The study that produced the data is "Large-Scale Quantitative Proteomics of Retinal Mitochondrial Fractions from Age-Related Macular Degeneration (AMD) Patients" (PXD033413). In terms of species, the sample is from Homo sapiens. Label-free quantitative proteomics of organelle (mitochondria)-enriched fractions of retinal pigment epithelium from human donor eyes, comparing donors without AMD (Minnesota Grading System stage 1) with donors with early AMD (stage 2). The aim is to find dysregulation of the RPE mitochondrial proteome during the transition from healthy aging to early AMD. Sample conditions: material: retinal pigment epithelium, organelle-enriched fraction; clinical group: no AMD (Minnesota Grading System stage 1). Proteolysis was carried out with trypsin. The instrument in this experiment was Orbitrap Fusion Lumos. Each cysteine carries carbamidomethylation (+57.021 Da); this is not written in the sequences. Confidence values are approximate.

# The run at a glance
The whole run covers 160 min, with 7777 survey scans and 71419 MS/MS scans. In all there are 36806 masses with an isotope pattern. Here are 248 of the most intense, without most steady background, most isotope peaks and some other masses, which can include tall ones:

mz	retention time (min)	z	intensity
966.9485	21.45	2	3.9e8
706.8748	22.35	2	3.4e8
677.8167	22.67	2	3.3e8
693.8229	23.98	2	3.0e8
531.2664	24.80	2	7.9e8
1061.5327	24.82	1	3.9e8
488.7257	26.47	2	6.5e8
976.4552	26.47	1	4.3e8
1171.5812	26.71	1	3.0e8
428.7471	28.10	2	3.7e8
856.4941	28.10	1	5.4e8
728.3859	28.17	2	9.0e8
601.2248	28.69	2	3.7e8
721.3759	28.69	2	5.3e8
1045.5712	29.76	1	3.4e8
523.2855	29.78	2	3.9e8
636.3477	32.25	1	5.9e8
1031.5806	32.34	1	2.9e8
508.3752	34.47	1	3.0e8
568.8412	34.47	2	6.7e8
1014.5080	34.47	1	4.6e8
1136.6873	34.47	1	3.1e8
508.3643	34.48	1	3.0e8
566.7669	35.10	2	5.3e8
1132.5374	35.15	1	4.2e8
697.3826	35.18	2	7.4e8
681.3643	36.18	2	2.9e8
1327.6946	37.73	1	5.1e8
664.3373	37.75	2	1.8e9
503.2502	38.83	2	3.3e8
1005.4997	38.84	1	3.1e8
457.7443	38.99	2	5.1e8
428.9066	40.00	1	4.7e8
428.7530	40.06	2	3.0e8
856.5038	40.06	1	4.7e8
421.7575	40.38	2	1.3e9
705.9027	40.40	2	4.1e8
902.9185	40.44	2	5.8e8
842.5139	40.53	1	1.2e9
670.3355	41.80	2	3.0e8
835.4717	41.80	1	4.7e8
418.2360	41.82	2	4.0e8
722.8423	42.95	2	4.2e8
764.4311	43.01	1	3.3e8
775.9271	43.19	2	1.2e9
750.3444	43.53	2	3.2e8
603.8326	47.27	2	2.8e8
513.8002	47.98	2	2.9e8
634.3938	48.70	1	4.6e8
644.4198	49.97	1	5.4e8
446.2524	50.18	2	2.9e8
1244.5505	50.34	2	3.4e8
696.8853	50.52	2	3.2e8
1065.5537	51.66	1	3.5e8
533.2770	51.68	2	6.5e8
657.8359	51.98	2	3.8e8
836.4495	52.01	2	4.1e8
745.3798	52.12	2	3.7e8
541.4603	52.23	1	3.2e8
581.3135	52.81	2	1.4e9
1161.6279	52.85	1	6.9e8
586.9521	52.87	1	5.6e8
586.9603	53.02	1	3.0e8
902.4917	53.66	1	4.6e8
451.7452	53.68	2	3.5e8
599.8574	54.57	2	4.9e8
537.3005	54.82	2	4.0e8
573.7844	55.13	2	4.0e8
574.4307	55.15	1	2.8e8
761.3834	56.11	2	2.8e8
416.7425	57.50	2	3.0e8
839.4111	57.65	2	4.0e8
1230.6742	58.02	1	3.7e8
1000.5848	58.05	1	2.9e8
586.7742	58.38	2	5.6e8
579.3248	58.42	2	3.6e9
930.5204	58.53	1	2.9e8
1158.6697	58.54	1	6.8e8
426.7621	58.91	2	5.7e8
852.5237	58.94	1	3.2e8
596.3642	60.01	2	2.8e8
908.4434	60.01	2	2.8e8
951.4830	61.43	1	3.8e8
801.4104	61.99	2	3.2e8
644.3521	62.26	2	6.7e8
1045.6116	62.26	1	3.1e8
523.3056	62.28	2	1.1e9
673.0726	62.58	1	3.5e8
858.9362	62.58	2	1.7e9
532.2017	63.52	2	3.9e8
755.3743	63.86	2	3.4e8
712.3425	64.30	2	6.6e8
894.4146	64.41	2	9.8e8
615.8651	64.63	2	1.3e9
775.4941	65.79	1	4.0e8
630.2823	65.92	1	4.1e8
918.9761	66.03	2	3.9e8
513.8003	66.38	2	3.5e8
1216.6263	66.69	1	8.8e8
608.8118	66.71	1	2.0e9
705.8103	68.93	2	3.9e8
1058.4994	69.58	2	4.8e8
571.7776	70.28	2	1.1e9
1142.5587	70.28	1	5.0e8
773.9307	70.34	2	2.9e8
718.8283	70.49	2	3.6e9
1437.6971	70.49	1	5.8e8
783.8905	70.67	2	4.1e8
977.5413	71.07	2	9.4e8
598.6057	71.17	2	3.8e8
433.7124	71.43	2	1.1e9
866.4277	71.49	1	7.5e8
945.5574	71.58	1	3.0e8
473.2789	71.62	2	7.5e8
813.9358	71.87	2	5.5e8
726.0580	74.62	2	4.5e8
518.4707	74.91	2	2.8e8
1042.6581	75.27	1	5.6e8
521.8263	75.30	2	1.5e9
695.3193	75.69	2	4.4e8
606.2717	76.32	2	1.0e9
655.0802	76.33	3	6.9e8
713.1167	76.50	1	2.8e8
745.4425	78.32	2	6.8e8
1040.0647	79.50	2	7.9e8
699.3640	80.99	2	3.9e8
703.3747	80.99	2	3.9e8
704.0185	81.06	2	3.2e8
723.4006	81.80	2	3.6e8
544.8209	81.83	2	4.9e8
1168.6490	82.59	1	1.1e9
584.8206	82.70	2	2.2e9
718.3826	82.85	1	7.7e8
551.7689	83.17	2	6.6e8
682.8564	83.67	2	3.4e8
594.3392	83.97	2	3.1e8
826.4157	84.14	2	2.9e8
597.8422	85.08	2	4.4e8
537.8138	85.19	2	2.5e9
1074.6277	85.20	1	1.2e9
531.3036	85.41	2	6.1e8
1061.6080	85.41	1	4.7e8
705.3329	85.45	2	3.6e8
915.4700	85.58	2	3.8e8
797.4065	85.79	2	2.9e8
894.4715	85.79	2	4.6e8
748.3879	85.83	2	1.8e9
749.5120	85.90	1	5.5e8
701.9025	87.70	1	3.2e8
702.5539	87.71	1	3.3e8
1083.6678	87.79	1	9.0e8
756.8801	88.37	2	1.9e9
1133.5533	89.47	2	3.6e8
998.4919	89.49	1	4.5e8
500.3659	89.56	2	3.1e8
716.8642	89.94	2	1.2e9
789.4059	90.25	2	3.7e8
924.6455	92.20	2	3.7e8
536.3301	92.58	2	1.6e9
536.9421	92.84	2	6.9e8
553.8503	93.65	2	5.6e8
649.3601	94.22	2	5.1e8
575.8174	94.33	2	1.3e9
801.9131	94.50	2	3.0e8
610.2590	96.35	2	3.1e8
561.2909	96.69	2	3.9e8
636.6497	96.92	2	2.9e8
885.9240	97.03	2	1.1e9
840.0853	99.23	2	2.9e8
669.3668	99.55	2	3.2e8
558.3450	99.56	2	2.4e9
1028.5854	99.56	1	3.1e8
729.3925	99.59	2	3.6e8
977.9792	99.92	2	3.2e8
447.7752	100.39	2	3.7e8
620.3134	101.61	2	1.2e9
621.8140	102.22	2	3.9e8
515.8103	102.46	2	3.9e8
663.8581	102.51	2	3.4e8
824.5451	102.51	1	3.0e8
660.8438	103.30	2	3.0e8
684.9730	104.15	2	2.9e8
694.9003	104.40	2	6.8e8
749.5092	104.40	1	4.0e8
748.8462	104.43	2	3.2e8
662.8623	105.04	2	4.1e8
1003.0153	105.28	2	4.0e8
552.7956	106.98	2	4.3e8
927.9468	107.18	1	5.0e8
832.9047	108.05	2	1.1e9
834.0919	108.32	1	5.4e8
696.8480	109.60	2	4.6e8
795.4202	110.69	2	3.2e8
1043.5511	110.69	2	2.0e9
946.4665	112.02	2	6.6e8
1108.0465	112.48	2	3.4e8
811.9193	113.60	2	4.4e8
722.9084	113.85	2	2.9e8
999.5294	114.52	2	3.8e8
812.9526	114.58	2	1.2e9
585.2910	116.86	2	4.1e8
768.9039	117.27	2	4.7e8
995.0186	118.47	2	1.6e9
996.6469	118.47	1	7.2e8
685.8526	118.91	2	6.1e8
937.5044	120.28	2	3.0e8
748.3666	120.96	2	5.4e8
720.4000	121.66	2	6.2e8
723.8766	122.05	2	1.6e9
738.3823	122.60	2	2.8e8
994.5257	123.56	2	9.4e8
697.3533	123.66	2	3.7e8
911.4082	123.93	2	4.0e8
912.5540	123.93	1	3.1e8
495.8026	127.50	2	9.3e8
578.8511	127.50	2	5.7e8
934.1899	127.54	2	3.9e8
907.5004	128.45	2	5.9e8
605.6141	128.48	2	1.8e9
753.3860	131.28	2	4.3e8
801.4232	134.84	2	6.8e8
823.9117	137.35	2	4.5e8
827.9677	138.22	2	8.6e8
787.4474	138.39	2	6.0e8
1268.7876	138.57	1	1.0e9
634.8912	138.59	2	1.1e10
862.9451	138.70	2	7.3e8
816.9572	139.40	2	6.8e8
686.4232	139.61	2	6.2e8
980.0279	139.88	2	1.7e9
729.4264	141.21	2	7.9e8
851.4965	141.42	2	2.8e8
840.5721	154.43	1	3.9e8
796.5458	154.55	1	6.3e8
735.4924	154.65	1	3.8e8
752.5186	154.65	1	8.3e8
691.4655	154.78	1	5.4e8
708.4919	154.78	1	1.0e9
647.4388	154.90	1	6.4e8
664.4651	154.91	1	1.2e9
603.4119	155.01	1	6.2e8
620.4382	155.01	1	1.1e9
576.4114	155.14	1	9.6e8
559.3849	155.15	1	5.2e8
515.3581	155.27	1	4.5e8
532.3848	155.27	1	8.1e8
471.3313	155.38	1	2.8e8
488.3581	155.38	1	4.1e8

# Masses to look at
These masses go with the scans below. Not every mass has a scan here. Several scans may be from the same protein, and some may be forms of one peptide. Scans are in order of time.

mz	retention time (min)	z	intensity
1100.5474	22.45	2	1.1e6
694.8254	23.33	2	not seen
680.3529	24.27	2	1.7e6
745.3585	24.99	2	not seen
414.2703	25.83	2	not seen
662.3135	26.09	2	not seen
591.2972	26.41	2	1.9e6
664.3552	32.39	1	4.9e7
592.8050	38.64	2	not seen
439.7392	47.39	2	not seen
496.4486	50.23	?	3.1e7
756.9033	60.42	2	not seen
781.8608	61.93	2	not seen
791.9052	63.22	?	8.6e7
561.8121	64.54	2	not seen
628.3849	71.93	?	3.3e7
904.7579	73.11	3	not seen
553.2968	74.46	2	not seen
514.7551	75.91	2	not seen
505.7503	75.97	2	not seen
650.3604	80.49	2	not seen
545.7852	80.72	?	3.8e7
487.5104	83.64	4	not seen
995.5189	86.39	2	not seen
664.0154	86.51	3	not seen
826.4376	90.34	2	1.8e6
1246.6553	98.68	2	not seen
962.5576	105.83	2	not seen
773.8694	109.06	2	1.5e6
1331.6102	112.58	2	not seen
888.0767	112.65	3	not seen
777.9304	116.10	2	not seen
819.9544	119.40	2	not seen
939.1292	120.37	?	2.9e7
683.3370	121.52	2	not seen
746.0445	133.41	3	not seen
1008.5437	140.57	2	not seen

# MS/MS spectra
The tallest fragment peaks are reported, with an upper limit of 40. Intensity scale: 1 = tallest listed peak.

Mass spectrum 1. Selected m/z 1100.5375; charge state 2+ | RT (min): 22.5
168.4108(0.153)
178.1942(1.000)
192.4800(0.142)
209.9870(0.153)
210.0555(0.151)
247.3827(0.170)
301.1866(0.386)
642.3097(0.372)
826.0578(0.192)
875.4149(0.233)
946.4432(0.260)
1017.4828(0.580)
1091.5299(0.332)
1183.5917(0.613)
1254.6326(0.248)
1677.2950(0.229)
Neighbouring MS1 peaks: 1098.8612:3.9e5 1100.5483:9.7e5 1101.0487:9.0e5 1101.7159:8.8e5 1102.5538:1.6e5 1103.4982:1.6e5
Best hit: KGEGTTTAEAAPATGSKPDEPGK
Confidence in the match: tentative
What each peak is: {"301.19": "y3", "642.31": "y6", "875.41": "b9", "946.44": "b10", "1017.48": "b11", "1091.53": "p-H2O^2+", "1183.59": "y12", "1254.63": "y13"}

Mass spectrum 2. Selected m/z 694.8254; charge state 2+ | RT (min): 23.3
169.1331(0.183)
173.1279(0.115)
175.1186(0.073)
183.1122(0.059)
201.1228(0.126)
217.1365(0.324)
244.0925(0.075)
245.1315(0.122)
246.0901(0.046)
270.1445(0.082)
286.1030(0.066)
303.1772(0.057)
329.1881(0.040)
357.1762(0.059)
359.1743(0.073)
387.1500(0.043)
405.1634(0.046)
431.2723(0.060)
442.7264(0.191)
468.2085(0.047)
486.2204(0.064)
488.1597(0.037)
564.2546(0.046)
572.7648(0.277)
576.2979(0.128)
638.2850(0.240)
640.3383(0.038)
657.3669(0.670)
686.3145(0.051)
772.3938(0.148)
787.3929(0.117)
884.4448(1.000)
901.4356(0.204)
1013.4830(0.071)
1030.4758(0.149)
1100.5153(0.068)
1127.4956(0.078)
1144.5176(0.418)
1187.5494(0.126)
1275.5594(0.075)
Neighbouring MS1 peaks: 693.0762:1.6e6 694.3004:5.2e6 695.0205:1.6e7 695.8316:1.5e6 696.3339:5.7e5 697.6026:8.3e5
Best hit: IMNEEDPEKQR
Confidence in the match: confident
What each peak is: {"175.12": "y1", "217.14": "a2", "244.09": "NE internal", "245.13": "b2", "246.09": "MN internal", "303.18": "y2", "329.19": "y5^2+", "359.17": "b3", "431.27": "y3", "488.16": "NEED internal", "564.25": "y9-NH3^2+", "572.76": "y9^2+", "638.29": "y10^2+", "640.34": "y5-NH3", "657.37": "y5", "686.31": "p-NH3^2+", "772.39": "y6", "901.44": "y7", "1030.48": "y8", "1127.50": "y9-NH3", "1144.52": "y9", "1275.56": "y10"}
Probably mixed in: VTSSEPPNPASSSK, 2+, precursor 694.34. Ions: b2 201.12, y6 576.30, y8 787.39, y9 884.44, y10 1013.48, y11 1100.52, y12 1187.55

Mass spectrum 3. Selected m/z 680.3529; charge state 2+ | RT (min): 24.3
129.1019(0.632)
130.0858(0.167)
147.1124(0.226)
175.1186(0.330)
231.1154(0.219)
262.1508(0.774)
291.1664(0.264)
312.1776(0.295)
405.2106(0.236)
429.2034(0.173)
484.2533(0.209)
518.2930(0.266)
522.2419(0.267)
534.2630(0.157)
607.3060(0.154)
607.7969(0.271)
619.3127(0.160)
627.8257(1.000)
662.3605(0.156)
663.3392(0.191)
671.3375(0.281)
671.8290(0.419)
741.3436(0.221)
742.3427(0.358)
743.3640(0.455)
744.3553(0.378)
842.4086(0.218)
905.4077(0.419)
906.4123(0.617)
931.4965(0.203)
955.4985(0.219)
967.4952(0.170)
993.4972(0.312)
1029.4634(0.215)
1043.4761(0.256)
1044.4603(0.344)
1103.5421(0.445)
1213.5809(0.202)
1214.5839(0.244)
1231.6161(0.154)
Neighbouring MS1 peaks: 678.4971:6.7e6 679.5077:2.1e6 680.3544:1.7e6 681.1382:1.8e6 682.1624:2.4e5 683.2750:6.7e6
Best hit: KQGDHYILNGSK
Confidence in the match: confident
What each peak is: {"129.10": "y1-H2O", "130.09": "y1-NH3", "147.11": "y1", "291.17": "y3", "405.21": "y4", "429.20": "b4", "518.29": "y5", "607.31": "b11^2+", "607.80": "y11-NH3^2+", "671.34": "p-H2O^2+", "671.83": "p-NH3^2+", "842.41": "b7", "931.50": "y8", "955.50": "b8", "1103.54": "y10", "1213.58": "b11", "1214.58": "y11-NH3", "1231.62": "y11"}

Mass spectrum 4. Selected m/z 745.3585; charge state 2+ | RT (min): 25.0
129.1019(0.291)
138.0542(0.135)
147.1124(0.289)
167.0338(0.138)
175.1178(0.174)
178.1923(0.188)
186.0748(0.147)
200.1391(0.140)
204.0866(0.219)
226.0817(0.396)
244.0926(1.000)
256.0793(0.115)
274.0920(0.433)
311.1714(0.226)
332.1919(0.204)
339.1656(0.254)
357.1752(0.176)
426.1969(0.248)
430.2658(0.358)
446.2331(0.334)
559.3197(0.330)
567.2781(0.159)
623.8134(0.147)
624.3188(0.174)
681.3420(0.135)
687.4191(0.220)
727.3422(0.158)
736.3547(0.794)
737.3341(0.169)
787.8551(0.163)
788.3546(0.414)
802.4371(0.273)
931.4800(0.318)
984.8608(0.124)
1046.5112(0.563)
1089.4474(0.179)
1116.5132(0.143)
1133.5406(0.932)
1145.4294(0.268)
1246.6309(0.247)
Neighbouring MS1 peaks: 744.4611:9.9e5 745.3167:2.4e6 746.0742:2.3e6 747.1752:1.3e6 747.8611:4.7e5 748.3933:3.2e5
Best hit: ENLSDEDKLNNAK
Confidence in the match: confident
What each peak is: {"129.10": "y1-H2O", "147.11": "y1", "200.14": "y2-H2O", "226.08": "b2-H2O", "244.09": "b2", "332.19": "y3", "339.17": "b3-H2O", "357.18": "b3", "426.20": "b4-H2O", "446.23": "y4", "559.32": "y5", "567.28": "y10^2+", "623.81": "y11^2+", "624.32": "y11^2+ iso1", "687.42": "y6", "736.35": "p-H2O^2+", "802.44": "y7", "931.48": "y8", "1046.51": "y9", "1116.51": "y10-NH3", "1133.54": "y10", "1246.63": "y11"}

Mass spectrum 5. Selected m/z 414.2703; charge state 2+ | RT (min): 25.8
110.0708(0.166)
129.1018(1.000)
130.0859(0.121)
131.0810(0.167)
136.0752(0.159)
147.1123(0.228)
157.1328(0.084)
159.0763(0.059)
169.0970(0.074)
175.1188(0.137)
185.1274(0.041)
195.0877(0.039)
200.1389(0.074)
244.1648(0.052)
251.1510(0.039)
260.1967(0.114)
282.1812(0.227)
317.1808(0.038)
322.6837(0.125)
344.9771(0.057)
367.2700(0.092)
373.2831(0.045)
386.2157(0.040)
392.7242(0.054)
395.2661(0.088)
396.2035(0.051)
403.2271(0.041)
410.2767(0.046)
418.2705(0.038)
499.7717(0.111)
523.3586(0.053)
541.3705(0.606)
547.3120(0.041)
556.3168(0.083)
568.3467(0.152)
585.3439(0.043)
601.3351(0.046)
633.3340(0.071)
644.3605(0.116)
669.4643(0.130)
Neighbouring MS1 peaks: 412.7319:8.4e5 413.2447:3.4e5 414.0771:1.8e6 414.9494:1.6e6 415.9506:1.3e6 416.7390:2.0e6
Best hit: SAKPALLK
Confidence in the match: confident
What each peak is: {"129.10": "y1-H2O", "130.09": "y1-NH3", "131.08": "a2", "147.11": "y1", "159.08": "b2", "260.20": "y2", "282.18": "PAL internal", "373.28": "y3", "395.27": "PALL internal", "410.28": "KPAL internal", "541.37": "y5", "568.35": "b6", "669.46": "y6"}

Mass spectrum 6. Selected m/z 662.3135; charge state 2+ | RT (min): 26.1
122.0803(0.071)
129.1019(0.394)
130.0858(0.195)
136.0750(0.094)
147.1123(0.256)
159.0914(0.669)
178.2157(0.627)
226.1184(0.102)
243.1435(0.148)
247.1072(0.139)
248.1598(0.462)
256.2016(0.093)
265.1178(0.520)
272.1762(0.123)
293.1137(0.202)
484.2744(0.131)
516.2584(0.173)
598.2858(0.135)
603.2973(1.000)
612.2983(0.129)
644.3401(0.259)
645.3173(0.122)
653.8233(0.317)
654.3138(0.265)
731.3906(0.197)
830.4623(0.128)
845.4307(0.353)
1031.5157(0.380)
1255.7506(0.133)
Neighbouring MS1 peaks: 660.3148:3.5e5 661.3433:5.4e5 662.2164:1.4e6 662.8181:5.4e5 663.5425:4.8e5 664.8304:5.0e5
Best hit: EYWNKPEETK
Confidence in the match: confident
What each peak is: {"129.10": "y1-H2O", "130.09": "y1-NH3", "136.08": "Y immonium", "147.11": "y1", "159.09": "W immonium", "243.14": "NK internal", "248.16": "y2", "265.12": "a2", "293.11": "b2", "516.26": "y8^2+", "603.30": "y5", "731.39": "y6", "845.43": "y7", "1031.52": "y8"}

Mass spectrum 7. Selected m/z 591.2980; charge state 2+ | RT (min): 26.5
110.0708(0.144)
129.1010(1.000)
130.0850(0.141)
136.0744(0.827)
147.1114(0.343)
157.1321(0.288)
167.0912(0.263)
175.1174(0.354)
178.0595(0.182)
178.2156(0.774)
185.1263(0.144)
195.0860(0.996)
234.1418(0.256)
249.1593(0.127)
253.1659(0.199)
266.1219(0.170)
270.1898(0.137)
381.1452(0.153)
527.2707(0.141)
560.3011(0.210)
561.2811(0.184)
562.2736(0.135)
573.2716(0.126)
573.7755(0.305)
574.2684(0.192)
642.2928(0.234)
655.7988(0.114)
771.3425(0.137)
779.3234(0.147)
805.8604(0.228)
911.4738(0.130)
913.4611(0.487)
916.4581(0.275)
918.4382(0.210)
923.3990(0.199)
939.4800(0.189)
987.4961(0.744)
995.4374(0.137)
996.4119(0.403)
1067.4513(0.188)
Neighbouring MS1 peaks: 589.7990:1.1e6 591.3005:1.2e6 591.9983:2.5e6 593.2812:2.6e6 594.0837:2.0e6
Best hit: GHADQLGDQLK
Confidence in the match: confident
What each peak is: {"110.07": "H immonium", "129.10": "y1-H2O", "130.09": "y1-NH3", "147.11": "y1", "167.09": "a2", "195.09": "b2", "266.12": "b3", "381.15": "b4", "560.30": "y5", "916.46": "y8", "987.50": "y9"}

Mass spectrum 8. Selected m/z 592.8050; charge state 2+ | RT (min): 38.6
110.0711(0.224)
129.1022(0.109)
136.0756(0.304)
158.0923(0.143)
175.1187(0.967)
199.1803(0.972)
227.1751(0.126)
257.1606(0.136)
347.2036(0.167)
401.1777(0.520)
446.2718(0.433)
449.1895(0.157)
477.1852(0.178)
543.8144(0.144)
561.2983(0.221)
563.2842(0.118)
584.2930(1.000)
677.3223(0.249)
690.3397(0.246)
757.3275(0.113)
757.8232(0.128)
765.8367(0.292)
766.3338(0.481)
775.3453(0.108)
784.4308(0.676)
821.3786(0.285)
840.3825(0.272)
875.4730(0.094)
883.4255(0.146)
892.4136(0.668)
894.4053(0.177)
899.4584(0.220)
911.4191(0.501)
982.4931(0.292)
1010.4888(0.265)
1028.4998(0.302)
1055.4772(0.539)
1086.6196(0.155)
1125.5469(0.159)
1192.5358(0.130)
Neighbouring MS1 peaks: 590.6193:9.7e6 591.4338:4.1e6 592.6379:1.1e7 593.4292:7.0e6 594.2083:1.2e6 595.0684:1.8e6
Best hit: REDYLYAVR
Confidence in the match: confident
What each peak is: {"136.08": "Y immonium", "158.09": "y1-NH3", "175.12": "y1", "257.16": "y2-NH3", "401.18": "b3", "584.29": "p-NH3^2+", "677.32": "b5", "784.43": "y6", "840.38": "b6", "883.43": "a7", "899.46": "y7", "911.42": "b7", "982.49": "a8", "1010.49": "b8", "1028.50": "y8"}

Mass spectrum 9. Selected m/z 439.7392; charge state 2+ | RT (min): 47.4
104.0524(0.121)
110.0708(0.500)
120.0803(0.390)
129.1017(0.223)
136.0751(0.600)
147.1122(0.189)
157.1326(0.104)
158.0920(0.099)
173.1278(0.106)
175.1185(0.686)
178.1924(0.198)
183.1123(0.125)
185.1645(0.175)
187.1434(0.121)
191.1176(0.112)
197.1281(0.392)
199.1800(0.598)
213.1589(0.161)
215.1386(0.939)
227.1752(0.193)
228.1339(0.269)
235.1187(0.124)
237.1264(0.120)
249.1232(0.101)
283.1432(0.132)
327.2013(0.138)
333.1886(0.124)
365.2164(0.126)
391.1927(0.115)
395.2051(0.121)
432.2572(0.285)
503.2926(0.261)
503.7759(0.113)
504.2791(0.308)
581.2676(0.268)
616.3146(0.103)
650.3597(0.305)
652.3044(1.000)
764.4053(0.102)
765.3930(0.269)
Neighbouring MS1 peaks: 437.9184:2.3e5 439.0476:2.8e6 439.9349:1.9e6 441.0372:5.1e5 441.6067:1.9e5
Best hit: LLASFGDR
Confidence in the match: confident
What each peak is: {"120.08": "F immonium", "158.09": "y1-NH3", "175.12": "y1", "199.18": "a2", "227.18": "b2", "581.27": "y5", "652.30": "y6", "765.39": "y7"}

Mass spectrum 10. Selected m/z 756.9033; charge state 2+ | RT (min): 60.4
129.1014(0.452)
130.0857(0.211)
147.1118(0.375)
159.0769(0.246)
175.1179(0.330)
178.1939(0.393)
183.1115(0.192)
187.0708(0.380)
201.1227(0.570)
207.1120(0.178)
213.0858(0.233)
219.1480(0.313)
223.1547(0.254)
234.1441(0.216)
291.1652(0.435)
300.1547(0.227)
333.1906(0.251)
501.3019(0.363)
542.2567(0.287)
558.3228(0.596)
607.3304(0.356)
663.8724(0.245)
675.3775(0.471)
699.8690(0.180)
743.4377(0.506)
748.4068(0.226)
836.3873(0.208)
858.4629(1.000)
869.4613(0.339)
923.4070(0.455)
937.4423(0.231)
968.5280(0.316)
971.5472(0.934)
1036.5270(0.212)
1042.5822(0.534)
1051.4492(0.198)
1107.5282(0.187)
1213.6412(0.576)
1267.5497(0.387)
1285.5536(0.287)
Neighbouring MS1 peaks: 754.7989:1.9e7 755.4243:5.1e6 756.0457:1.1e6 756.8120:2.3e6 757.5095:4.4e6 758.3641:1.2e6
Best hit: DALGNAIDGKGPIGSK
Confidence in the match: confident
What each peak is: {"129.10": "y1-H2O", "130.09": "y1-NH3", "147.11": "y1", "159.08": "a2", "187.07": "b2", "234.14": "y2", "291.17": "y3", "300.15": "b3", "501.30": "y5", "542.26": "b6", "558.32": "y6", "607.33": "y13^2+", "663.87": "y14^2+", "743.44": "y8", "858.46": "y9", "971.55": "y10", "1042.58": "y11", "1213.64": "y13"}

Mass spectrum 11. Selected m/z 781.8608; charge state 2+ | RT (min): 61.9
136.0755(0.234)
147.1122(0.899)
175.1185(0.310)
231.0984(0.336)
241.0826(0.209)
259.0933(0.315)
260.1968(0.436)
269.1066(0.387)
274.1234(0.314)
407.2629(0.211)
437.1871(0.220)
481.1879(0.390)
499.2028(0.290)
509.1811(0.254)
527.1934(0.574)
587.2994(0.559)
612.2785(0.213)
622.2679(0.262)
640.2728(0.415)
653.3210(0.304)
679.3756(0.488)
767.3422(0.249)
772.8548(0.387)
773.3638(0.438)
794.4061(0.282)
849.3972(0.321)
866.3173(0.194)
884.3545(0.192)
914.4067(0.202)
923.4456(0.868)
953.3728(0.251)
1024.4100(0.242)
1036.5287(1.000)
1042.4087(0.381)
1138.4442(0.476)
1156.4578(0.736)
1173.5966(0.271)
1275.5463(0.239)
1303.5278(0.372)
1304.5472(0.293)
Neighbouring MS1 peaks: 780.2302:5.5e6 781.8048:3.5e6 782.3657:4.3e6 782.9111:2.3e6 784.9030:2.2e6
Best hit: EEMHLEDSANFIK
Confidence in the match: confident
What each peak is: {"147.11": "y1", "231.10": "a2", "241.08": "b2-H2O", "259.09": "b2", "260.20": "y2", "269.11": "MH internal", "407.26": "y3", "509.18": "b4-H2O", "527.19": "b4", "587.30": "y10^2+", "612.28": "a5", "622.27": "b5-H2O", "640.27": "b5", "679.38": "y6", "772.85": "p-H2O^2+", "794.41": "y7", "884.35": "b7", "923.45": "y8", "953.37": "b8-H2O", "1024.41": "b9-H2O", "1036.53": "y9", "1042.41": "b9", "1138.44": "b10-H2O", "1156.46": "b10", "1173.60": "y10", "1303.53": "b11"}

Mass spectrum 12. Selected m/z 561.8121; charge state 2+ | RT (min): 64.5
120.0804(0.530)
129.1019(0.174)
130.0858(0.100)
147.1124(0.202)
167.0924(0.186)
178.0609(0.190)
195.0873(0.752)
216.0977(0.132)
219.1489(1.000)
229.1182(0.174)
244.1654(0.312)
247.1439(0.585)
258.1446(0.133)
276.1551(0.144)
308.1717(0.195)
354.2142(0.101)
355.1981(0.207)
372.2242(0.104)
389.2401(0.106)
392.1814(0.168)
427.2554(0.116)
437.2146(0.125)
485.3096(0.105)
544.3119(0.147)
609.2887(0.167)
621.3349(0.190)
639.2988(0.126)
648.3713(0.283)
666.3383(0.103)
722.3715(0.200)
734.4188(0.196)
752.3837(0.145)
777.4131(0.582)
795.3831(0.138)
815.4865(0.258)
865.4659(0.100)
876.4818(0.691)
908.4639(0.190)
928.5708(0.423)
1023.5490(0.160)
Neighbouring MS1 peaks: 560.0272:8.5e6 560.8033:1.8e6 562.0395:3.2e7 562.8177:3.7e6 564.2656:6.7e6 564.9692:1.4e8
Best hit: VFVEYIQPK
Confidence in the match: confident
What each peak is: {"120.08": "F immonium", "129.10": "y1-H2O", "130.09": "y1-NH3", "147.11": "y1", "219.15": "a2", "229.12": "VE internal", "244.17": "y2", "247.14": "b2", "354.21": "y3-H2O", "355.20": "y3-NH3", "372.22": "y3", "392.18": "VEY internal", "485.31": "y4", "648.37": "y5", "777.41": "y6", "876.48": "y7", "1023.55": "y8"}

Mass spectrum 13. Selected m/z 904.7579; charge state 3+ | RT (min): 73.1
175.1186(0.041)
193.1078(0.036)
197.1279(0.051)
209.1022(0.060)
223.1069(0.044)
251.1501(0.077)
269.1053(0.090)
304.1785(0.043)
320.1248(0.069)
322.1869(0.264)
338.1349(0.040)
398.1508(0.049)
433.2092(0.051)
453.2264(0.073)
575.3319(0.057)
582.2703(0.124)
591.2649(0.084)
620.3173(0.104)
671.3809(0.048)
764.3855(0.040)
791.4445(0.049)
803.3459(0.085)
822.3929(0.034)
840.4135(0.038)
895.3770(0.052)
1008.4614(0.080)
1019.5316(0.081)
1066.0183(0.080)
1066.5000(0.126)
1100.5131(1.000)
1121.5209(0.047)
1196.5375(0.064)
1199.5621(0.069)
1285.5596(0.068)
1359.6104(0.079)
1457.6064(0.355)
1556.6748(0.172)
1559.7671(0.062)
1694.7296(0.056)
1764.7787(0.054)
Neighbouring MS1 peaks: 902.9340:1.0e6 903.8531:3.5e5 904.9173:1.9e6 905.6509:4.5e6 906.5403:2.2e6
Best hit: LAHMEPVVAAHVGDNYLCDYQGPR
Confidence in the match: confident
What each peak is: {"175.12": "y1", "304.18": "b3-H2O", "322.19": "b3", "398.15": "HME internal", "453.23": "b4", "575.33": "PVVAAH internal", "582.27": "b5", "620.32": "y5", "895.38": "y7", "1008.46": "y8", "1019.53": "b10", "1121.52": "y20-H2O^2+", "1285.56": "y10", "1457.61": "y12", "1556.67": "y13", "1764.78": "y15"}
Probably mixed in: SYSLCVPVTPDAGCGAR, 2+, precursor 905.41. Ions: b3 338.13, y6 591.26, y8 803.35, y11 1100.51, y13 1359.61

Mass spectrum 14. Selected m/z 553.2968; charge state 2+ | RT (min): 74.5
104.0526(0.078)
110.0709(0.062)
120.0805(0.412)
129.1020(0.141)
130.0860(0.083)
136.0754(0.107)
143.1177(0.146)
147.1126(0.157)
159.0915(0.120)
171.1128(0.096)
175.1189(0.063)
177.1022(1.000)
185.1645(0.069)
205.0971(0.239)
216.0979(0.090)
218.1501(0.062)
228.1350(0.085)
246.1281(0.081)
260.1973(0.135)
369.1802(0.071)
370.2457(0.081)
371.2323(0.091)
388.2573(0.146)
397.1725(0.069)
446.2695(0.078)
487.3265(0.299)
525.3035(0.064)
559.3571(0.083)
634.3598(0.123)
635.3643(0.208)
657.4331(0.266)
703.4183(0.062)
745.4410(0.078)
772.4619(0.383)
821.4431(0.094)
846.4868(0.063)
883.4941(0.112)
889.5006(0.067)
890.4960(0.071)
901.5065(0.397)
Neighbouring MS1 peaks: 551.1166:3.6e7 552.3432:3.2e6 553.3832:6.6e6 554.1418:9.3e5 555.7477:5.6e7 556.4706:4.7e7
Best hit: GFEDGIVQLK
Confidence in the match: confident
What each peak is: {"120.08": "F immonium", "129.10": "y1-H2O", "130.09": "y1-NH3", "143.12": "GI-CO internal", "147.11": "y1", "171.11": "GI internal", "177.10": "a2", "205.10": "b2", "228.14": "VQ internal", "260.20": "y2", "370.25": "y3-H2O", "371.23": "y3-NH3", "388.26": "y3", "487.33": "y4", "657.43": "y6", "772.46": "y7", "883.49": "y8-H2O", "901.51": "y8"}

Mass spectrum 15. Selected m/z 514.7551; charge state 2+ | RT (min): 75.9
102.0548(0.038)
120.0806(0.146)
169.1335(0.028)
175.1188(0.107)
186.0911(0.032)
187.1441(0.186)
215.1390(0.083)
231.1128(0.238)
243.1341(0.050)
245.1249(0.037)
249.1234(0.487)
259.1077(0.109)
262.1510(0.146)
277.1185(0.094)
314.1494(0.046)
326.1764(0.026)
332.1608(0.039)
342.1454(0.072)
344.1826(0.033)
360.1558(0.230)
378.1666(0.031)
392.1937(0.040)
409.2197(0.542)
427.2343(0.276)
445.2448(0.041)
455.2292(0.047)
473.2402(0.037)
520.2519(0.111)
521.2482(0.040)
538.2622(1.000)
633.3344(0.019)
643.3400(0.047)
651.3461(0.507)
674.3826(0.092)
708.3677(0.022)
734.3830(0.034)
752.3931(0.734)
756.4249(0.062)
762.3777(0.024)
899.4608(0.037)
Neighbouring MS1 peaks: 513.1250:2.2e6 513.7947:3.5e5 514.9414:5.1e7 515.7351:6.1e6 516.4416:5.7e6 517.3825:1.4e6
Best hit: EFTLEFSR
Confidence in the match: confident
What each peak is: {"102.05": "a1", "120.08": "F immonium", "175.12": "y1", "187.14": "TL-CO internal", "215.14": "TL internal", "243.13": "LE internal", "245.12": "y2-NH3", "249.12": "a2", "259.11": "b2-H2O", "262.15": "y2", "277.12": "b2", "326.18": "y5^2+", "344.18": "TLE internal", "360.16": "b3-H2O", "378.17": "b3", "392.19": "y3-NH3", "409.22": "y3", "473.24": "b4-H2O", "520.25": "y4-H2O", "538.26": "y4", "633.33": "y5-H2O", "651.35": "y5", "734.38": "y6-H2O", "752.39": "y6", "899.46": "y7"}

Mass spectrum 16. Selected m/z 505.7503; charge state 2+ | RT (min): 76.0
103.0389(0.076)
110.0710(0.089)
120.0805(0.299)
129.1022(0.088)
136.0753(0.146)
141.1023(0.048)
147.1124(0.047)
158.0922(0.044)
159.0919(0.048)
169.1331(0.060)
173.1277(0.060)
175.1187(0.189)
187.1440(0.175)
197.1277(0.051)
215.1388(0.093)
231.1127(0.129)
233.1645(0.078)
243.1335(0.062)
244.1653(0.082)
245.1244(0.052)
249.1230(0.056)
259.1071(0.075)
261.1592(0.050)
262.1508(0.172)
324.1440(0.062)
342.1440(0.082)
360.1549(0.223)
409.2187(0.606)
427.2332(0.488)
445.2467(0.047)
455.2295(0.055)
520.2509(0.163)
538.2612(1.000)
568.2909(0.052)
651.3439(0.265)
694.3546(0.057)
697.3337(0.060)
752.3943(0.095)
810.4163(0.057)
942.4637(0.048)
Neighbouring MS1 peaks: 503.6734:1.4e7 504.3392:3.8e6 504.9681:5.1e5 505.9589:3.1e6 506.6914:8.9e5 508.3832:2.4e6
Against scan 15, the neutral mass is about 18.01 Da lighter. Shared peaks include scan 15's y1, y2, y3, y4, y5 and y6. Moved by the same mass: scan 15's b2 to 259.11, b3 to 360.15.
Best hit: [Glu->pyro-Glu]-EFTLEFSR
Confidence in the match: leaning
What each peak is: {"120.08": "F immonium", "158.09": "y1-NH3", "175.12": "y1", "187.14": "TL-CO internal", "197.13": "TL-H2O internal", "215.14": "TL internal", "231.11": "a2", "243.13": "LE internal", "245.12": "y2-NH3", "249.12": "FT internal", "259.11": "b2", "262.15": "y2", "342.14": "b3-H2O", "360.15": "b3", "409.22": "y3", "455.23": "b4-H2O", "520.25": "y4-H2O", "538.26": "y4", "651.34": "y5", "752.39": "y6"}

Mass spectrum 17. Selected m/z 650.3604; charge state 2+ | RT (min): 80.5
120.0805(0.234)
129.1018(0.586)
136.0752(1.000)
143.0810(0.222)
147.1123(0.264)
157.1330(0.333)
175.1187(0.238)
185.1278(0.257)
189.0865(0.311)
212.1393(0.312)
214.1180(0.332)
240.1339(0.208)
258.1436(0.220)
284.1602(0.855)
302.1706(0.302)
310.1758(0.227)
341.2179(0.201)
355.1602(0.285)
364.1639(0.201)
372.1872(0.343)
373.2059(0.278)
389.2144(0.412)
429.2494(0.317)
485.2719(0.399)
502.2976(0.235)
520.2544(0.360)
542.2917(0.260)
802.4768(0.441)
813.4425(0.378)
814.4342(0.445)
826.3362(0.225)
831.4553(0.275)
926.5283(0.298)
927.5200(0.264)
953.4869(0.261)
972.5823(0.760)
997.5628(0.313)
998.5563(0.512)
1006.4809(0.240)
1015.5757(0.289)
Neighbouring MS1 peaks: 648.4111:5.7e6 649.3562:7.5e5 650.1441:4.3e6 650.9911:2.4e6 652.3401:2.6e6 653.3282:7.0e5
Best hit: unassigned

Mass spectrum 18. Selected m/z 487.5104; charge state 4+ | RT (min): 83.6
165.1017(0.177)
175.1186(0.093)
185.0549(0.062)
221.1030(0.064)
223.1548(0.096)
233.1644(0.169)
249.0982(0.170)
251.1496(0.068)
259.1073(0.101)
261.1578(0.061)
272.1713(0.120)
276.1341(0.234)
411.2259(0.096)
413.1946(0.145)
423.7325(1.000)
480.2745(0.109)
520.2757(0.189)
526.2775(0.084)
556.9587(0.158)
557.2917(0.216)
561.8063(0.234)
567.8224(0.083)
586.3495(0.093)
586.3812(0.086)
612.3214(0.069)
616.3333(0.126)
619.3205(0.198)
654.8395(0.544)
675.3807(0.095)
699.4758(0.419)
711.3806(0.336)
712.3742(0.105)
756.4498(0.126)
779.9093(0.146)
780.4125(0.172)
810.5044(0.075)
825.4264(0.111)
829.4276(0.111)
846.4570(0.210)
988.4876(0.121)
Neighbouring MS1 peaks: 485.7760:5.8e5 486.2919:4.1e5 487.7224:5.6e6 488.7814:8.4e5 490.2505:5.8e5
Best hit: LFQHIADYLPSYARPR
Confidence in the match: confident
What each peak is: {"175.12": "y1", "223.15": "HI-CO internal", "233.16": "a2", "251.15": "HI internal", "261.16": "b2", "272.17": "y2", "276.13": "FQ internal", "413.19": "FQH internal", "423.73": "y7^2+", "480.27": "y8^2+", "520.28": "y13^3+", "526.28": "b4", "561.81": "y9^2+", "619.32": "y10^2+", "654.84": "y11^2+", "711.38": "y12^2+", "779.91": "y13^2+", "780.41": "y13^2+ iso1", "825.43": "b7", "829.43": "y7-NH3", "846.46": "y7", "988.49": "b8"}

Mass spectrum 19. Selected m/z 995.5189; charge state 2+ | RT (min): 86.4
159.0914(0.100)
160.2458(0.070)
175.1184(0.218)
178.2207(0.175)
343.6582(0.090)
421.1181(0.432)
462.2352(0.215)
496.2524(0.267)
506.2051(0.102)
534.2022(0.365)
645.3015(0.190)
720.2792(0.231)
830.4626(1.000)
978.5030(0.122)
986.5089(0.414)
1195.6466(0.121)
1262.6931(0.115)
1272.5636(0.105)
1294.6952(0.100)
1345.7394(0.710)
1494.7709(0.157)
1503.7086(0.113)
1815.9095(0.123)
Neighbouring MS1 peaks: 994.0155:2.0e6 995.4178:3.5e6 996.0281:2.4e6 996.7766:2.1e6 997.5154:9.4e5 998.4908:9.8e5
Best hit: ASGDSARPVLLQVAESAYR
Confidence in the match: fairly confident
What each peak is: {"175.12": "y1", "496.25": "y4", "645.30": "b7", "830.46": "y15^2+", "986.51": "p-H2O^2+", "1195.65": "b12", "1294.70": "b13", "1345.74": "y12", "1494.77": "b15", "1815.91": "b18"}

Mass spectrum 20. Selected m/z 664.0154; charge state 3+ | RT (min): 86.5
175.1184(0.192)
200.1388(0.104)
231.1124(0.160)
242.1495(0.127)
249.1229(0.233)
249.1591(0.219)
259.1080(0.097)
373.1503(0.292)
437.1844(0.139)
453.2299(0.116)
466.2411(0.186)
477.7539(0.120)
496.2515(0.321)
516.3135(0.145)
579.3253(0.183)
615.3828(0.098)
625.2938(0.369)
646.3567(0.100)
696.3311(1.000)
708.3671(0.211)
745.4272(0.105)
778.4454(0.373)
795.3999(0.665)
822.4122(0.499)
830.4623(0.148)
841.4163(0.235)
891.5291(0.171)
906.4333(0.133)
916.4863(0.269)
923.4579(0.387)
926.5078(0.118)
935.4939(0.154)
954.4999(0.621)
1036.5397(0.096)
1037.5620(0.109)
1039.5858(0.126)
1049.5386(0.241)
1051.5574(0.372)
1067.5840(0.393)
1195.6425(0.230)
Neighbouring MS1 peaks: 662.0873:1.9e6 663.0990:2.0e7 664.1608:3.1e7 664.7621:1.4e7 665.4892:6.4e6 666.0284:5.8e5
The same neutral mass as scan 19, at another charge and at about the same time. The peaks in common include scan 19's b12, y1, y4 and y15^2+.
Best hit: ASGDSARPVLLQVAESAYR
Confidence in the match: confident
What each peak is: {"175.12": "y1", "242.15": "LQ internal", "453.23": "y8-H2O^2+", "477.75": "b10^2+", "496.25": "y4", "625.29": "y5", "696.33": "y6", "795.40": "y7", "830.46": "y15^2+", "841.42": "b9", "906.43": "y8-NH3", "916.49": "y17^2+", "923.46": "y8", "926.51": "a10", "954.50": "b10", "1036.54": "y9", "1039.59": "a11", "1067.58": "b11", "1195.64": "b12"}
Probably mixed in: LYCIYVAIGQK, 2+, precursor 664.36. Ions: b3 437.18, y5 516.31, y6 615.38, y7 778.45, y8 891.53, y9 1051.56

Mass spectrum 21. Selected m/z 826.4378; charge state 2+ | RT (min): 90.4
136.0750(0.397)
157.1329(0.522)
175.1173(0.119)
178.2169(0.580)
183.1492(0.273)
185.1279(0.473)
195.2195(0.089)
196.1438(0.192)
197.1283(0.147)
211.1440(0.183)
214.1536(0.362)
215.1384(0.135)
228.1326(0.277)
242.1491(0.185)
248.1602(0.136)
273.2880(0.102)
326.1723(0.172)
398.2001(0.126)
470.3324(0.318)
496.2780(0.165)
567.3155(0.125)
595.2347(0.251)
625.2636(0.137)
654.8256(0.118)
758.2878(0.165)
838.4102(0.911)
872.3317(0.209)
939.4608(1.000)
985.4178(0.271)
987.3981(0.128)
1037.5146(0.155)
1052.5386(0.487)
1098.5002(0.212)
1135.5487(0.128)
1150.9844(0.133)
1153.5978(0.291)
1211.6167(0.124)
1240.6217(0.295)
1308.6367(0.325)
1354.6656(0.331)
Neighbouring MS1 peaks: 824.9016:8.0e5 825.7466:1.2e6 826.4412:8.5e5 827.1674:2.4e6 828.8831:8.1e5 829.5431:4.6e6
Best hit: AIINSTITPNMTFTK
Confidence in the match: confident
What each peak is: {"157.13": "a2", "185.13": "b2", "197.13": "TI-H2O internal", "215.14": "TI internal", "228.13": "IN internal", "248.16": "y2", "496.28": "y4", "838.41": "y7", "939.46": "y8", "1052.54": "y9", "1153.60": "y10", "1240.62": "y11", "1354.67": "y12"}

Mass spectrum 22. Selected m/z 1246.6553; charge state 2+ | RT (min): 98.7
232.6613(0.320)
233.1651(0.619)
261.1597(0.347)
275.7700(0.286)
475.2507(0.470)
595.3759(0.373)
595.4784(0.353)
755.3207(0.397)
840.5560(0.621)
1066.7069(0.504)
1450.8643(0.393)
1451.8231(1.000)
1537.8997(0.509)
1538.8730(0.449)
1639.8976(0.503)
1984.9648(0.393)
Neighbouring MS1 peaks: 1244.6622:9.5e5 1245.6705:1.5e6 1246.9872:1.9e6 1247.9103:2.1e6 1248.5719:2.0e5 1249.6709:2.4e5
Best hit: FIVDYSETSPQCPKPGVILLTK
Confidence in the match: tentative
What each peak is: {"233.17": "a2", "261.16": "b2", "475.25": "b4", "840.56": "y8", "1450.86": "y13", "1537.90": "y14"}

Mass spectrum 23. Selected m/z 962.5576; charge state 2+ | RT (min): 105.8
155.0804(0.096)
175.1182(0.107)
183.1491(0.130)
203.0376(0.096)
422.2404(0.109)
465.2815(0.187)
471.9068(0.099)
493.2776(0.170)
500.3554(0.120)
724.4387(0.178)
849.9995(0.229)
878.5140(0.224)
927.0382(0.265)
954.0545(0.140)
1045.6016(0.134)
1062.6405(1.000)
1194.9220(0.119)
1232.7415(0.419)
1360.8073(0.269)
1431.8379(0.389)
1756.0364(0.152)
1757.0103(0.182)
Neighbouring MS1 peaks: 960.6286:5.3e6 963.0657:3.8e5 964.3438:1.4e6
Best hit: APGPGLAQGLPQLHSLVLR
Confidence in the match: confident
What each peak is: {"155.08": "PG internal", "175.12": "y1", "422.24": "PGPGL internal", "465.28": "a6", "493.28": "b6", "500.36": "y4", "724.44": "y6", "850.00": "y16^2+", "878.51": "y17^2+", "927.04": "y18^2+", "954.05": "p-NH3^2+", "1045.60": "y9-NH3", "1062.64": "y9", "1232.74": "y11", "1360.81": "y12", "1431.84": "y13", "1756.04": "y17"}

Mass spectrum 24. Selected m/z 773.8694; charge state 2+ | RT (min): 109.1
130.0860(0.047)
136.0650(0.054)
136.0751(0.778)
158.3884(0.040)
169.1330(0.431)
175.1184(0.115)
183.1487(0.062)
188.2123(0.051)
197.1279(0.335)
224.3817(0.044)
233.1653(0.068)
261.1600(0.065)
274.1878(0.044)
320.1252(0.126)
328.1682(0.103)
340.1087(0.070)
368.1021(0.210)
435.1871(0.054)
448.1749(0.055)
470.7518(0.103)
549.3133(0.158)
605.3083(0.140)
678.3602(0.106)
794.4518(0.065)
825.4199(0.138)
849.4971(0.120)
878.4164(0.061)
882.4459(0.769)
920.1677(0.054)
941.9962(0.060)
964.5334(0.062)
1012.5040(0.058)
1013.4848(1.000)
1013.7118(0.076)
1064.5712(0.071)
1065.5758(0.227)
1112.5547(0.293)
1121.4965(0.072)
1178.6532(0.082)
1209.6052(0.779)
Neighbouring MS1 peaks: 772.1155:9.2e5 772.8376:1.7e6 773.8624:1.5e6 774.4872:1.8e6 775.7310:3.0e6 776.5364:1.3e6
Best hit: SSYPVMGFEFQVR
Confidence in the match: confident
What each peak is: {"136.08": "Y immonium", "169.13": "PV-CO internal", "175.12": "y1", "197.13": "PV internal", "274.19": "y2", "320.13": "b3-H2O", "328.17": "PVM internal", "435.19": "b4", "549.31": "y4", "605.31": "y10^2+", "678.36": "y5", "825.42": "y6", "882.45": "y7", "1013.48": "y8", "1112.55": "y9", "1209.61": "y10"}

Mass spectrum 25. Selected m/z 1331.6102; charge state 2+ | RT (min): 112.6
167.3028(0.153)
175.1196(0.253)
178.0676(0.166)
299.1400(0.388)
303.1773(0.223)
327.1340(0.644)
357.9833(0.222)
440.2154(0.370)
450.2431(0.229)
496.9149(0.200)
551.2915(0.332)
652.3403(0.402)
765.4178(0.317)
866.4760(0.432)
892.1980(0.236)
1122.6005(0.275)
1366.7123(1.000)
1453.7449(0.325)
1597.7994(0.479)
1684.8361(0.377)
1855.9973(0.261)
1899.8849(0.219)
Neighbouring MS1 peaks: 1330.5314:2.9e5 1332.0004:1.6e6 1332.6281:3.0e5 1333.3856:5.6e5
Best hit: YYLYCSQSGSSPFQQTLTTFQR
Confidence in the match: confident
What each peak is: {"175.12": "y1", "299.14": "a2", "303.18": "y2", "327.13": "b2", "440.22": "b3", "450.24": "y3", "551.29": "y4", "652.34": "y5", "765.42": "y6", "866.48": "y7", "1122.60": "y9", "1366.71": "y11", "1453.74": "y12", "1597.80": "y14", "1684.84": "y15", "1899.88": "y17"}

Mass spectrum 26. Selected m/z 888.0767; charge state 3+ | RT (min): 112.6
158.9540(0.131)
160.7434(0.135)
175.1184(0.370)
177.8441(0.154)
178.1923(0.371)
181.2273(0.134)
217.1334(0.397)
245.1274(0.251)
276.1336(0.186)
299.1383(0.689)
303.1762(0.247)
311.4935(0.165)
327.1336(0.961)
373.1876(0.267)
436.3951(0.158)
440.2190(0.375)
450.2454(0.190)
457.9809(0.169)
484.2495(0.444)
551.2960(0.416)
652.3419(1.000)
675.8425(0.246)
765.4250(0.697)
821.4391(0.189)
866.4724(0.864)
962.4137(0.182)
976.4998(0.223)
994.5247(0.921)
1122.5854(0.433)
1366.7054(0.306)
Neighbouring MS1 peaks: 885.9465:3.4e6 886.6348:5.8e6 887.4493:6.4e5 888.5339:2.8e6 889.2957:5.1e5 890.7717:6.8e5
The same neutral mass as scan 25, at another charge and at about the same time. The peaks in common include scan 25's y2, y3, y4, y5, y6, y7, y9 and y11.
Best hit: YYLYCSQSGSSPFQQTLTTFQR
Confidence in the match: confident
What each peak is: {"175.12": "y1", "217.13": "PF-CO internal", "245.13": "PF internal", "276.13": "FQ internal", "299.14": "a2", "303.18": "y2", "327.13": "b2", "373.19": "PFQ internal", "440.22": "b3", "450.25": "y3", "551.30": "y4", "652.34": "y5", "765.43": "y6", "866.47": "y7", "994.52": "y8", "1122.59": "y9", "1366.71": "y11"}

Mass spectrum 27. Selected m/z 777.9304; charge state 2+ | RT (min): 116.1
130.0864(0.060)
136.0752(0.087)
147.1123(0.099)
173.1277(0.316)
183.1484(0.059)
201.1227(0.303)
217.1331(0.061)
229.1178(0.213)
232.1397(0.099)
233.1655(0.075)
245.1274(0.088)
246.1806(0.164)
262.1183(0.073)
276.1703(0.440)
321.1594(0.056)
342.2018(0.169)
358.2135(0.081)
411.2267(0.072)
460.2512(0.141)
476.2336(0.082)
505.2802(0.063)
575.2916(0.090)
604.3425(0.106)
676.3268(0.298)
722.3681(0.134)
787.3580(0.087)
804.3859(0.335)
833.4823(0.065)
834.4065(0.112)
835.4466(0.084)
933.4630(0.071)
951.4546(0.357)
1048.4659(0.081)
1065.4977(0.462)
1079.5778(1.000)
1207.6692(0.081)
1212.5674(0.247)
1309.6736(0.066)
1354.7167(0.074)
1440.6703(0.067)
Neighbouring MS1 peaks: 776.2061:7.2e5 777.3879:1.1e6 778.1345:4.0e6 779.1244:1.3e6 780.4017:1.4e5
Best hit: SIFKPFIFVDDVK
Confidence in the match: confident
What each peak is: {"130.09": "y1-NH3", "147.11": "y1", "173.13": "a2", "201.12": "b2", "246.18": "y2", "358.21": "PFI internal", "476.23": "y4", "505.28": "PFIF internal", "604.34": "y10^2+", "722.37": "y6", "833.48": "b7", "835.45": "y7", "1079.58": "y9", "1207.67": "y10", "1309.67": "b11", "1354.72": "y11"}
Probably mixed in: IDLFNFQTDVEGR, 2+, precursor 777.38. Ions: b2 229.12, y2 232.14, b3 342.20, y4 460.25, y6 676.33, y7 804.39, y8 951.45, y9 1065.50, y10 1212.57, y12 1440.67

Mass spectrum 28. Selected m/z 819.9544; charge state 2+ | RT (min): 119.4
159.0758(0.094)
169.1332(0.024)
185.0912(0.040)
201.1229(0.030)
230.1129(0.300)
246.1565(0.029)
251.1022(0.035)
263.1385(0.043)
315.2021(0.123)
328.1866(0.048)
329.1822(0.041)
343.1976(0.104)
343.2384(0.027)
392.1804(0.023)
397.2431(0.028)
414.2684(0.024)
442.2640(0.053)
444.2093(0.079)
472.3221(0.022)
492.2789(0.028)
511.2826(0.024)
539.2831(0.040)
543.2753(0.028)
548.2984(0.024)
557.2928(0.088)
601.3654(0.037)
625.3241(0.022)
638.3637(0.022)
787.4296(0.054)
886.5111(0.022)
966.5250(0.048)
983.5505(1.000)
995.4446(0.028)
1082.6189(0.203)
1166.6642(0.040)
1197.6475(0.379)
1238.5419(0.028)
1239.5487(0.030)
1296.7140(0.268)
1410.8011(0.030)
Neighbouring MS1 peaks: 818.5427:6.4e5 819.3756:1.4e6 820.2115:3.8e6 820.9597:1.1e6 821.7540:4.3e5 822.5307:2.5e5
Best hit: TGAIVDVPVGEELLGR[Methyl]
Confidence in the match: fairly confident
What each peak is: {"159.08": "b2", "230.11": "b3", "246.16": "y2", "315.20": "a4", "328.19": "IVD internal", "343.20": "b4", "414.27": "a5", "442.26": "b5", "472.32": "y4", "492.28": "y9^2+", "539.28": "b6-H2O", "557.29": "b6", "601.37": "y5", "787.43": "y7", "966.53": "y9-NH3", "983.55": "y9", "1082.62": "y10", "1197.65": "y11", "1296.71": "y12"}

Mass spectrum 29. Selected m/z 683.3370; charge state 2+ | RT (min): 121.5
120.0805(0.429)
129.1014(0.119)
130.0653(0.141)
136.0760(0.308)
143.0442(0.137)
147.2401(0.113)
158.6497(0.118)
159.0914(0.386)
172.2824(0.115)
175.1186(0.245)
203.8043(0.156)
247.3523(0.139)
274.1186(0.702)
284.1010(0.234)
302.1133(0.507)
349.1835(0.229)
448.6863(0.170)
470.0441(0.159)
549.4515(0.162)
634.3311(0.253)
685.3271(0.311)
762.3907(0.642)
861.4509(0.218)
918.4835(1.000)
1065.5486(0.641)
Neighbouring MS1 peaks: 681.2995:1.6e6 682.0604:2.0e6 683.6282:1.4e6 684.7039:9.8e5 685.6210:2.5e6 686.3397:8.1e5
Best hit: not identified
A peptide near this m/z would explain some peaks: DWFGVQWVSSR, 2+, precursor 683.83. Ions: y1 175.12, b2 302.11, y3 349.18, y5 634.33, y6 762.39, y8 918.48, y9 1065.55

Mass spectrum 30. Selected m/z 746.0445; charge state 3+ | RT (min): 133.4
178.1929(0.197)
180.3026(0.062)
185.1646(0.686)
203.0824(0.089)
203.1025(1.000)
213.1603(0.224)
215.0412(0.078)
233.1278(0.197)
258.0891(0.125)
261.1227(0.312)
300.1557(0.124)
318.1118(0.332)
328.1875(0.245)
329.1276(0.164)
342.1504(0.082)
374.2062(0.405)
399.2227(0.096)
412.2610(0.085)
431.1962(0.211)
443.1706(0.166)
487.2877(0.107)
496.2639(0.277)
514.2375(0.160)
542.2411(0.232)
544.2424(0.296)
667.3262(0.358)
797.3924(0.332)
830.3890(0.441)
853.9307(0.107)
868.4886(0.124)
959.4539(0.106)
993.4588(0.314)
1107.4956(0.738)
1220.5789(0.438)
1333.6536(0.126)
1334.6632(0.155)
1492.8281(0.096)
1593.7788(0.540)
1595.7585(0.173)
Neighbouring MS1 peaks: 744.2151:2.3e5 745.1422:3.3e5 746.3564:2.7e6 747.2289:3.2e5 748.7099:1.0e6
Best hit: VLDAMLPYLINYYGNPHSR
Confidence in the match: confident
What each peak is: {"185.16": "a2", "203.08": "AM internal", "213.16": "b2", "233.13": "PY-CO internal", "261.12": "PY internal", "300.16": "LDA internal", "318.11": "DAM internal", "328.19": "b3", "374.21": "LPY internal", "399.22": "b4", "431.20": "LDAM internal", "487.29": "LPYL internal", "496.26": "y4", "667.33": "y6", "797.39": "y13^2+", "830.39": "y7", "853.93": "y14^2+", "993.46": "y8", "1107.50": "y9", "1220.58": "y10", "1333.65": "y11", "1334.66": "y11 iso1", "1593.78": "y13"}

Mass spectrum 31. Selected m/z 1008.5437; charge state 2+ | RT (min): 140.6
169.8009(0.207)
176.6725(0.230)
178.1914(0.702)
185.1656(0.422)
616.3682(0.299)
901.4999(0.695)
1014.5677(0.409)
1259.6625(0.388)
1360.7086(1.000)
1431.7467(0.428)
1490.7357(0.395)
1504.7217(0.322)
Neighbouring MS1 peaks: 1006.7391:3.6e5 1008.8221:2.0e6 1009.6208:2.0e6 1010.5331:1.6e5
Best hit: VLAGPFATMNLGDLGAEVIK
Confidence in the match: fairly confident
What each peak is: {"185.17": "a2", "616.37": "y6", "901.50": "y9", "1014.57": "y10", "1259.66": "y12", "1360.71": "y13", "1431.75": "y14"}

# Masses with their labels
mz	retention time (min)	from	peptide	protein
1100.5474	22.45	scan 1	KGEGTTTAEAAPATGSKPDEPGK (uncertain)	GAP43, if the peptide is right
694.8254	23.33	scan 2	IMNEEDPEKQR	CCDC47
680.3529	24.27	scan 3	KQGDHYILNGSK	ACAD8
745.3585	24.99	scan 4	ENLSDEDKLNNAK	PLS1
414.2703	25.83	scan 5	SAKPALLK	ITGB4
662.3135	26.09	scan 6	EYWNKPEETK	ACSF3
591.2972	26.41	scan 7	GHADQLGDQLK	SPNS2
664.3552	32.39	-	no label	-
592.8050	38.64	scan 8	REDYLYAVR	NDUFC2 (or a close relative)
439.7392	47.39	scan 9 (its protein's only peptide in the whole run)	LLASFGDR	JMJD8 (rests on one peptide)
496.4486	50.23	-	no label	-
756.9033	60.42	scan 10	DALGNAIDGKGPIGSK	ATP5F1A
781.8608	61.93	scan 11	EEMHLEDSANFIK	ATP2A2
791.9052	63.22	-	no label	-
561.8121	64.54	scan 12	VFVEYIQPK	UBE4A
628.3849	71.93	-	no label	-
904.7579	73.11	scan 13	LAHMEPVVAAHVGDNYLCDYQGPR	HDHD3
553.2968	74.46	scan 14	GFEDGIVQLK	NFU1
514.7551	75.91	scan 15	EFTLEFSR	ATP2A2 (or a close relative)
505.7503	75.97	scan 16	[Glu->pyro-Glu]-EFTLEFSR (uncertain)	ATP2A2 (or a close relative), if the peptide is right
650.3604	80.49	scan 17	no label	-
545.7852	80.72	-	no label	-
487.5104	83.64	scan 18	LFQHIADYLPSYARPR	SLC27A2
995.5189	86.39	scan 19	ASGDSARPVLLQVAESAYR	SLC25A13
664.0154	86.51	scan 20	ASGDSARPVLLQVAESAYR	SLC25A13
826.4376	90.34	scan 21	AIINSTITPNMTFTK	HOMER1
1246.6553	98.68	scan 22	FIVDYSETSPQCPKPGVILLTK (uncertain)	CCL18, if the peptide is right
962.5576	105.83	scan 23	APGPGLAQGLPQLHSLVLR	LRRC47
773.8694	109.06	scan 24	SSYPVMGFEFQVR	WDFY1
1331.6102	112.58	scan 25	YYLYCSQSGSSPFQQTLTTFQR	TTYH2
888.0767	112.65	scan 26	YYLYCSQSGSSPFQQTLTTFQR	TTYH2
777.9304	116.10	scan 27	SIFKPFIFVDDVK	SCRN1
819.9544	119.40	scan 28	TGAIVDVPVGEELLGR[Methyl]	ATP5F1A
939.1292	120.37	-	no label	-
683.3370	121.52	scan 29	no label	-
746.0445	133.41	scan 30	VLDAMLPYLINYYGNPHSR	NFS1
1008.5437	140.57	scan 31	VLAGPFATMNLGDLGAEVIK	SUGCT

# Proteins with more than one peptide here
- Scans 10 and 28: 2 peptides of ATP synthase F(1) complex subunit alpha, mitochondrial (ATP5F1A, P25705). These scans cover residues 134-149 and 152-167 of its 553 residues.
- Scans 11 and 15: 2 peptides of Sarcoplasmic/endoplasmic reticulum calcium ATPase 2 (ATP2A2, P16615). These scans cover residues 482-489 and 573-585 of its 1042 residues. 1 of the peptides could also come from a close relative. Scan 16 may belong here too.